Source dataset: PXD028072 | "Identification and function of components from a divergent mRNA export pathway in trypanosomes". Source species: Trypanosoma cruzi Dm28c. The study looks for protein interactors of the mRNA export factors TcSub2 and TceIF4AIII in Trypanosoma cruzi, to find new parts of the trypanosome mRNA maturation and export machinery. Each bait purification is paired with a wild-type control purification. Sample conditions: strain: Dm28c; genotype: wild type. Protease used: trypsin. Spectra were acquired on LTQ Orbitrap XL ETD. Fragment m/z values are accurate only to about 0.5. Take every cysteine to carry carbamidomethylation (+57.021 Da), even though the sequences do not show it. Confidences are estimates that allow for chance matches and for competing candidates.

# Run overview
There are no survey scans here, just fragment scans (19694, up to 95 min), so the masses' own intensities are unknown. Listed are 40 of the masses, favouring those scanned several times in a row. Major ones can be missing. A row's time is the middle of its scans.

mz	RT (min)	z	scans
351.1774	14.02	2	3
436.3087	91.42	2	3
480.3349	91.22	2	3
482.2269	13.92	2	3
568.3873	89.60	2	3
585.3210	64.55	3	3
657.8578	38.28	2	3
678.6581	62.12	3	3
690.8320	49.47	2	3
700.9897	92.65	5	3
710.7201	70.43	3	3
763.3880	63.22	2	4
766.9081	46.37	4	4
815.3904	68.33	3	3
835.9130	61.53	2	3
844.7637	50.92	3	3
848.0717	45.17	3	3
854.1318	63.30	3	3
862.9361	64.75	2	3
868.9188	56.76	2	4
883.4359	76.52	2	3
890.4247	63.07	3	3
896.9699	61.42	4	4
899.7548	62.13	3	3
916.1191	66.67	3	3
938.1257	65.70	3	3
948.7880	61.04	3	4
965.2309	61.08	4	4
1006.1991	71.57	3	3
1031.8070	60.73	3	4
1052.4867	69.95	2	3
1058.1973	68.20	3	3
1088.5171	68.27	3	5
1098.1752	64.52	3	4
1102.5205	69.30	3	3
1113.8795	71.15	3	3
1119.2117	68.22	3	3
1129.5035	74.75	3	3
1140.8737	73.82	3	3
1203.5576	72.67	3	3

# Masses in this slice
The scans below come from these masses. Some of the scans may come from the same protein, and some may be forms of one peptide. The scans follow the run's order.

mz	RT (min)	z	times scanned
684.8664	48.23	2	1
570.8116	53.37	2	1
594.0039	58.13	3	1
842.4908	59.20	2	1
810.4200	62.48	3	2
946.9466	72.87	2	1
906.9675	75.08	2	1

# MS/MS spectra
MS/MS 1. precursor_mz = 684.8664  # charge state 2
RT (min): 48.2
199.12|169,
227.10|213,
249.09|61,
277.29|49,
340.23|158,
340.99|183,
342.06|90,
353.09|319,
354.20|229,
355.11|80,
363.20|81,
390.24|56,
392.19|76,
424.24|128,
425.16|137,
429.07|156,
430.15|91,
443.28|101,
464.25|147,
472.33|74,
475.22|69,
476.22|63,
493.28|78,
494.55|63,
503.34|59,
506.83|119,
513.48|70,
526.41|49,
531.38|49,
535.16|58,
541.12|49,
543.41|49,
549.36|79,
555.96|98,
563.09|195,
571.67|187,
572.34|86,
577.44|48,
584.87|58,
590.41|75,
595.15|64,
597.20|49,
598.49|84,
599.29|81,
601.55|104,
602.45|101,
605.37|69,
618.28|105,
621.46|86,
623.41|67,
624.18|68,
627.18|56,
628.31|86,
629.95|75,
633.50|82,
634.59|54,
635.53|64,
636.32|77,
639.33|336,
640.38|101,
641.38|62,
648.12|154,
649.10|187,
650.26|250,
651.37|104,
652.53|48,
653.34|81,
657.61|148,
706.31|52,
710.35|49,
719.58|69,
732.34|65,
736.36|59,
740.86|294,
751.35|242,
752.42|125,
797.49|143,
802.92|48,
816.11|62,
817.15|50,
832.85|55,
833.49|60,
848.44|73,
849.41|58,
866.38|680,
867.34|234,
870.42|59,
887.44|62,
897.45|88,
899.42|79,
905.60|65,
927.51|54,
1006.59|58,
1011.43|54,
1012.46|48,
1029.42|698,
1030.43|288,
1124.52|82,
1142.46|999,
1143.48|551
Ranked matches:
1) LILYDTSVTSEK, probability 0.99
Fragment ions:
363.20  y3
464.25  y4
650.26  y6
751.35  y7
866.38  y8
1029.42  y9
1142.46  y10
571.67  y10++
628.31  y11++
227.10  b2
340.23  b3
503.34  b4
618.28  b5
1006.59  b9
848.44  y8-H2O
1011.43  y9-H2O
1124.52  y10-H2O
887.44  b8-H2O
199.12  a2
475.22  a4
590.41  a5
651.37  y6 isotope
752.42  y7 isotope
867.34  y8 isotope
1030.43  y9 isotope
1143.48  y10 isotope

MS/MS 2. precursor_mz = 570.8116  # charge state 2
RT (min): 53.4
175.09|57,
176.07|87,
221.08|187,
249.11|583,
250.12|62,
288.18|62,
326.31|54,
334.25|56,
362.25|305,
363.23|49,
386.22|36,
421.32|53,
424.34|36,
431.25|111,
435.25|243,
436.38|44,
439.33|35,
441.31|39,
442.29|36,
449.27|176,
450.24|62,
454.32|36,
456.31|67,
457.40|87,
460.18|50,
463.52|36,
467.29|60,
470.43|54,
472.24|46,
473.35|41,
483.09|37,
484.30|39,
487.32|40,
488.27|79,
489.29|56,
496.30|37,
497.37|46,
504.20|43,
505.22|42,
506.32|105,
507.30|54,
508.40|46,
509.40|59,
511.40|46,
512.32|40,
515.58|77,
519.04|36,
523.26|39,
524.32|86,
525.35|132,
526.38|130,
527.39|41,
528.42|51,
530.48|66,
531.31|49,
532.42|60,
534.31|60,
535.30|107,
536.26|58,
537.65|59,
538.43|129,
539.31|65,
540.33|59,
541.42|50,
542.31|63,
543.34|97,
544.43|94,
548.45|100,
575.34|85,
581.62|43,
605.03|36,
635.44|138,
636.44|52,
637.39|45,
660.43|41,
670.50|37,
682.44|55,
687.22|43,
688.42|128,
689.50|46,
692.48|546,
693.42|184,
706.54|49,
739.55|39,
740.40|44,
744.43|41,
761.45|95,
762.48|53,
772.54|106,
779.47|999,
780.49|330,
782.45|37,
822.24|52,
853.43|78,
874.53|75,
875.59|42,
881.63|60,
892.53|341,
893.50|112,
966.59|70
Ranked matches:
1) [Gln->pyro-Glu]-QHLSGSLFLR, probability 0.99
Fragment ions:
175.09  y1
288.18  y2
435.25  y3
548.45  y4
635.44  y5
692.48  y6
779.47  y7
892.53  y8
249.11  b2
362.25  b3
449.27  b4
506.32  b5
853.43  b8
966.59  b9
761.45  y7-H2O
874.53  y8-H2O
431.25  b4-H2O
488.27  b5-H2O
575.34  b6-H2O
688.42  b7-H2O
221.08  a2
334.25  a3
421.32  a4
363.23  b3 isotope
436.38  y3 isotope
450.24  b4 isotope
636.44  y5 isotope
689.50  b7-H2O isotope
693.42  y6 isotope
780.49  y7 isotope
893.50  y8 isotope

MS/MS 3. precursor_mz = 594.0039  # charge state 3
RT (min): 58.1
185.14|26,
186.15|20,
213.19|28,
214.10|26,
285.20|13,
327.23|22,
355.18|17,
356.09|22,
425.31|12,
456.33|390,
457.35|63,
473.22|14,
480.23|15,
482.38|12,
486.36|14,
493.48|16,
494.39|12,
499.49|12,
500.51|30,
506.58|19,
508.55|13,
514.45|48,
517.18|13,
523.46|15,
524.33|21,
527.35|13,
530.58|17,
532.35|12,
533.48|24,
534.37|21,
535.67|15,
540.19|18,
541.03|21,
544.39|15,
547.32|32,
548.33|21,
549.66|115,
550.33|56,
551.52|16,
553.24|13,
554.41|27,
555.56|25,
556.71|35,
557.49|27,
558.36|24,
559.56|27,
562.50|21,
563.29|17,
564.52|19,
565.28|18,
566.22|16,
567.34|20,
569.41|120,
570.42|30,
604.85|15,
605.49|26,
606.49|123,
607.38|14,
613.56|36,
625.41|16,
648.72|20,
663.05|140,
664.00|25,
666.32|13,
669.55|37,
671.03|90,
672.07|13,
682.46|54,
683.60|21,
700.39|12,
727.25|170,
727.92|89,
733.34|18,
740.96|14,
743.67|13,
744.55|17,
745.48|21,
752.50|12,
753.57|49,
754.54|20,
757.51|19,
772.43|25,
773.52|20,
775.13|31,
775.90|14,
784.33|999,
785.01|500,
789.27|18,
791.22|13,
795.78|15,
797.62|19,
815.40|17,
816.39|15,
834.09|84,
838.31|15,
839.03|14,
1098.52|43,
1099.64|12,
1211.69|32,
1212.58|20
Ranked matches:
1) IVDDEGRLEAILPAIR, probability 0.99
Fragment ions:
456.33  y4
569.41  y5
682.46  y6
753.57  y7
669.55  y12++
727.25  y13++
784.33  y14++
834.09  y15++
213.19  b2
514.45  b9++
1098.52  b10
549.66  b10++
1211.69  b11
606.49  b11++
663.05  b12++
185.14  a2
457.35  y4 isotope
570.42  y5 isotope
683.60  y6 isotope
754.54  y7 isotope
1099.64  b10 isotope
1212.58  b11 isotope

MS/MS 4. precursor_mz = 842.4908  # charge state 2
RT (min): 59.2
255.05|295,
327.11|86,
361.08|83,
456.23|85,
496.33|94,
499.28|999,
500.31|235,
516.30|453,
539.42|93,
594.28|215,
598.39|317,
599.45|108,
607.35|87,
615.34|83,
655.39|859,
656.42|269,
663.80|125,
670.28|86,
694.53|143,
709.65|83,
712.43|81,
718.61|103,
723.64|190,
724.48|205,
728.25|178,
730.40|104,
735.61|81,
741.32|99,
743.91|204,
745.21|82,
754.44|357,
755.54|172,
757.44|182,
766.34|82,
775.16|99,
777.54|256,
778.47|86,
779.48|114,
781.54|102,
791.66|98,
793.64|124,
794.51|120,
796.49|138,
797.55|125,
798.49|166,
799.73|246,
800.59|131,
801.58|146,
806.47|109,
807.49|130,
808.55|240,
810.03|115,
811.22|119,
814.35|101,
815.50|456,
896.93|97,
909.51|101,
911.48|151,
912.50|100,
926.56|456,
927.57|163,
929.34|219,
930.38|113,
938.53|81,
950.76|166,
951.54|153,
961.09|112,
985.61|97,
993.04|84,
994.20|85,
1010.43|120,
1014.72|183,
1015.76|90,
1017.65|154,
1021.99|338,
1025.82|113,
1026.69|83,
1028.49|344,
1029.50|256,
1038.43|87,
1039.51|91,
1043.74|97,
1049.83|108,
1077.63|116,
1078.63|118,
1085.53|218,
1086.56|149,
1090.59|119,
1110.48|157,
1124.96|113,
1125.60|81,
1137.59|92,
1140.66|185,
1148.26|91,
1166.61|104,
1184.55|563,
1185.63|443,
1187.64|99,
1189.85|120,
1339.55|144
Ranked matches:
1) LVQMADVTAVGVPAALK selected as M+1, probability 0.90
Fragment ions:
499.28  y5
598.39  y6
655.39  y7
754.44  y8
926.56  y10
1140.66  y12
757.44  b7
1028.49  b10
1085.53  b11
1184.55  b12
909.51  y10-NH3
911.48  b9-H2O
1166.61  b12-H2O
500.31  y5 isotope
599.45  y6 isotope
656.42  y7 isotope
755.54  y8 isotope
912.50  b9-H2O isotope
927.57  y10 isotope
1029.50  b10 isotope
1086.56  b11 isotope
1185.63  b12 isotope

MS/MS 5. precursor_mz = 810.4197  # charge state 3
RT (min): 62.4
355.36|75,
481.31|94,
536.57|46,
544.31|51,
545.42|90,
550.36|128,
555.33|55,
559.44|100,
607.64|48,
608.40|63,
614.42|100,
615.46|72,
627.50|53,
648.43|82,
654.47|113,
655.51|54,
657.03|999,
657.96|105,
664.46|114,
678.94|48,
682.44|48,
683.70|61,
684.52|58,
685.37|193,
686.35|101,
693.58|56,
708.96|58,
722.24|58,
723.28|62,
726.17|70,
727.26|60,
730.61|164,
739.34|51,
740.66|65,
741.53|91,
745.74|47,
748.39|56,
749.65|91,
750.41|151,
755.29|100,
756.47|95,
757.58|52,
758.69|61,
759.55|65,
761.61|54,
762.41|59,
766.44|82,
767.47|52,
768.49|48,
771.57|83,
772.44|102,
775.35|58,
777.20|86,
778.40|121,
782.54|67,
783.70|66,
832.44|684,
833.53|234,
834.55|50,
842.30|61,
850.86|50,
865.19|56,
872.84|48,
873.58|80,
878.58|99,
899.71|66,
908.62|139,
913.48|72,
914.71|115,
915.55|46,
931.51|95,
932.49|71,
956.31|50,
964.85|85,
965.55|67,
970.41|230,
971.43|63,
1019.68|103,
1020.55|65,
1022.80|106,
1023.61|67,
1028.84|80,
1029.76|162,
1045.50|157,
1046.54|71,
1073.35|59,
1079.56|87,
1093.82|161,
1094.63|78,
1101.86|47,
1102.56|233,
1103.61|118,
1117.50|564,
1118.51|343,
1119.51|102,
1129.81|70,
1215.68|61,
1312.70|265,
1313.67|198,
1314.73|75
Ranked matches:
1) TPDRGEVSAGFPLGNVFALQEPK, probability 0.99
Fragment ions:
614.42  y5
685.37  y6
832.44  y7
931.51  y8
1045.50  y9
1102.56  y10
1215.68  y11
1312.70  y12
657.03  y12++
730.61  y13++
755.29  b7
842.30  b8
970.41  b10
1117.50  b11
559.44  b11++
664.46  b13++
908.62  b18++
964.85  b19++
1093.82  b21++
878.58  y17-H2O++
550.36  b11-H2O++
686.35  y6 isotope
833.53  y7 isotope
932.49  y8 isotope
971.43  b10 isotope
1046.54  y9 isotope
1103.61  y10 isotope
1118.51  b11 isotope
1313.67  y12 isotope

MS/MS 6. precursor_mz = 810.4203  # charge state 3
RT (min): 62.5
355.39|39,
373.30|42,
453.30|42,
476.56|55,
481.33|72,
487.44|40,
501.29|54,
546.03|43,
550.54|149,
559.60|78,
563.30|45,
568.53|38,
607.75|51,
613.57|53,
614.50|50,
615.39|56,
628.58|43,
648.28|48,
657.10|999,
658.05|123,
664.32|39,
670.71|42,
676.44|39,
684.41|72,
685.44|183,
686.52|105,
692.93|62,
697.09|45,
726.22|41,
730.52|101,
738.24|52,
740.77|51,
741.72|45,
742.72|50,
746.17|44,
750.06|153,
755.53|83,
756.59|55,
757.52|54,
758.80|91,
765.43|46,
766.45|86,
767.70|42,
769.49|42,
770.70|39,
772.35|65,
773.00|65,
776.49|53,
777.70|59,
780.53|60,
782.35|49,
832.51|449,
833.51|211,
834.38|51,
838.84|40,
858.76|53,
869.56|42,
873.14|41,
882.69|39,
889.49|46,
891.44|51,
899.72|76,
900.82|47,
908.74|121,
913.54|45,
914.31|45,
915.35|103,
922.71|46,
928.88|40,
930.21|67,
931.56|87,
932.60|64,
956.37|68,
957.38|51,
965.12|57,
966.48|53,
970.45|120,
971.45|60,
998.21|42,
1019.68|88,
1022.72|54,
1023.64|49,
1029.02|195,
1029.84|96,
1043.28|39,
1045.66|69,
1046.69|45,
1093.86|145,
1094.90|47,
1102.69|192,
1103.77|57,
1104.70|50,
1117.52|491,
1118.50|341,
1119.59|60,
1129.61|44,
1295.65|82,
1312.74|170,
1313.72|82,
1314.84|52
Same precursor as scan 5 and at about the same time. The peaks in common include that scan's y6, y7, y8, y9, y10, y12, y12++ and y13++.
Ranked matches:
1) TPDRGEVSAGFPLGNVFALQEPK, probability 0.99
Fragment ions:
373.30  y3
501.29  y4
685.44  y6
832.51  y7
931.56  y8
1045.66  y9
1102.69  y10
1312.74  y12
657.10  y12++
730.52  y13++
758.80  y14++
755.53  b7
970.45  b10
1117.52  b11
692.93  b14++
908.74  b18++
1029.02  b20++
1093.86  b21++
550.54  b11-H2O++
750.06  b15++ or y14-H2O++
686.52  y6 isotope
833.51  y7 isotope
932.60  y8 isotope
971.45  b10 isotope
1046.69  y9 isotope
1103.77  y10 isotope
1118.50  b11 isotope
1313.72  y12 isotope

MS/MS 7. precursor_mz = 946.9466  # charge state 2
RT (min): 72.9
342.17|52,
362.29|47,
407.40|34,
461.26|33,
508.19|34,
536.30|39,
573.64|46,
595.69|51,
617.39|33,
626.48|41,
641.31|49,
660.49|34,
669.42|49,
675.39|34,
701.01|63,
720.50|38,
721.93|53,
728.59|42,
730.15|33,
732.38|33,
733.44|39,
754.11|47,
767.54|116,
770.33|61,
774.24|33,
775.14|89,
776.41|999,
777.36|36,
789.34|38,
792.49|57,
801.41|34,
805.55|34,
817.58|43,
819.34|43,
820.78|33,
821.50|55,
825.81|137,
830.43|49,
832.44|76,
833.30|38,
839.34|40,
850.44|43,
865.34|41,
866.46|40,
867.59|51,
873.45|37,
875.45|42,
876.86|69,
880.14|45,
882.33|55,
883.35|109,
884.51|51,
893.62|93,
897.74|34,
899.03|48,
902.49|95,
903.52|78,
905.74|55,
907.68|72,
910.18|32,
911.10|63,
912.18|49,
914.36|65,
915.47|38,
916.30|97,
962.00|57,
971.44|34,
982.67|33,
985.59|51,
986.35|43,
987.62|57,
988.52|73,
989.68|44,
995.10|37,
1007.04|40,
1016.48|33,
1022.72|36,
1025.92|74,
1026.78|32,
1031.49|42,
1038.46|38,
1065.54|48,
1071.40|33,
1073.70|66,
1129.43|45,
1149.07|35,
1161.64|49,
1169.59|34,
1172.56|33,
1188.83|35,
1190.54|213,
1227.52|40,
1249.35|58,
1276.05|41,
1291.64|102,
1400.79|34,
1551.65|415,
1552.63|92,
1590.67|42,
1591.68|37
Ranked matches:
1) [Acetyl]-SLVPYTPSEWCDIGAR, probability 0.75
2) other, probability 0.25
Fragment ions:
1190.54  y10
1291.64  y11
1551.65  y13
776.41  y13++
825.81  y14++
342.17  b3
1016.48  b9
1590.67  b13
1172.56  y10-H2O
767.54  y13-H2O++
675.39  a6
1552.63  y13 isotope
1591.68  b13 isotope

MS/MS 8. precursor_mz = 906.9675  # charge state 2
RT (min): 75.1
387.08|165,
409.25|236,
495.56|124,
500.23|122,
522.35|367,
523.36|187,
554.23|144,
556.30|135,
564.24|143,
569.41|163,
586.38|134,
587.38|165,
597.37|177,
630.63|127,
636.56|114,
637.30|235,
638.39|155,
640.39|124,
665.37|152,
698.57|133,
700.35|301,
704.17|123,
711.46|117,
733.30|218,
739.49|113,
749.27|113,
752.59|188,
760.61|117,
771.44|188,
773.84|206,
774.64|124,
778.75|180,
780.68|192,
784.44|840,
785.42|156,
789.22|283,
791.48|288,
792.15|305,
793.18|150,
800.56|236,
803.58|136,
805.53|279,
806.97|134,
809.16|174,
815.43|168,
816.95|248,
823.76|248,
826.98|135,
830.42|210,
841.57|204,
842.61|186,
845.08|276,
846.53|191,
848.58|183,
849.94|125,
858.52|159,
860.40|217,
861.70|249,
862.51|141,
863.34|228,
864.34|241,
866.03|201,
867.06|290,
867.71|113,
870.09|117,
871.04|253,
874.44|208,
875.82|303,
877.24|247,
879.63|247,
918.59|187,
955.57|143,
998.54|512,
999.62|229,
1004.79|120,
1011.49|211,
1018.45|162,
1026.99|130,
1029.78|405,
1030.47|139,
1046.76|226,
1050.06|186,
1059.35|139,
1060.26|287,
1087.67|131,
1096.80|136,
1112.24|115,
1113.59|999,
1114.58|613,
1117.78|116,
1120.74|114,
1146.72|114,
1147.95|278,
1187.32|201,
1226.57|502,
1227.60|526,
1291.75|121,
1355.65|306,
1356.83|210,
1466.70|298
Ranked matches:
1) LSEQELDTLFDIVYK, probability 0.99
Fragment ions:
409.25  y3
522.35  y4
637.30  y5
784.44  y6
998.54  y8
1113.59  y9
1226.57  y10
1355.65  y11
806.97  y13++
587.38  b5
700.35  b6
815.43  b7
1466.70  y12-NH3
1011.49  b9-H2O
785.42  y6 isotope
999.62  y8 isotope
1114.58  y9 isotope
1356.83  y11 isotope

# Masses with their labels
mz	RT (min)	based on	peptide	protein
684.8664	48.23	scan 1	LILYDTSVTSEK	J domain-containing protein (V5BN17)
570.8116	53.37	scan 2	[Gln->pyro-Glu]-QHLSGSLFLR	J domain-containing protein (V5BN17)
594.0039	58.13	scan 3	IVDDEGRLEAILPAIR	J domain-containing protein (V5BN17)
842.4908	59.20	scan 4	LVQMADVTAVGVPAALK selected as M+1	J domain-containing protein (V5BN17)
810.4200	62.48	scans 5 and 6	TPDRGEVSAGFPLGNVFALQEPK	J domain-containing protein (V5BN17)
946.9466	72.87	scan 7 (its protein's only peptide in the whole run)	[Acetyl]-SLVPYTPSEWCDIGAR (uncertain)	Helicase-like protein (V5BB67), if the peptide is right (rests on one peptide)
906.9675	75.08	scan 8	LSEQELDTLFDIVYK	Metal binding protein (V5D8M5)

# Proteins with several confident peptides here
- Scans 1, 2, 3, 4, 5 and 6: 5 peptides of J domain-containing protein (TCDM_05536, V5BN17). These scans cover residues 55-77, 354-369, 394-403, 416-432 and 465-476 of its 502 residues.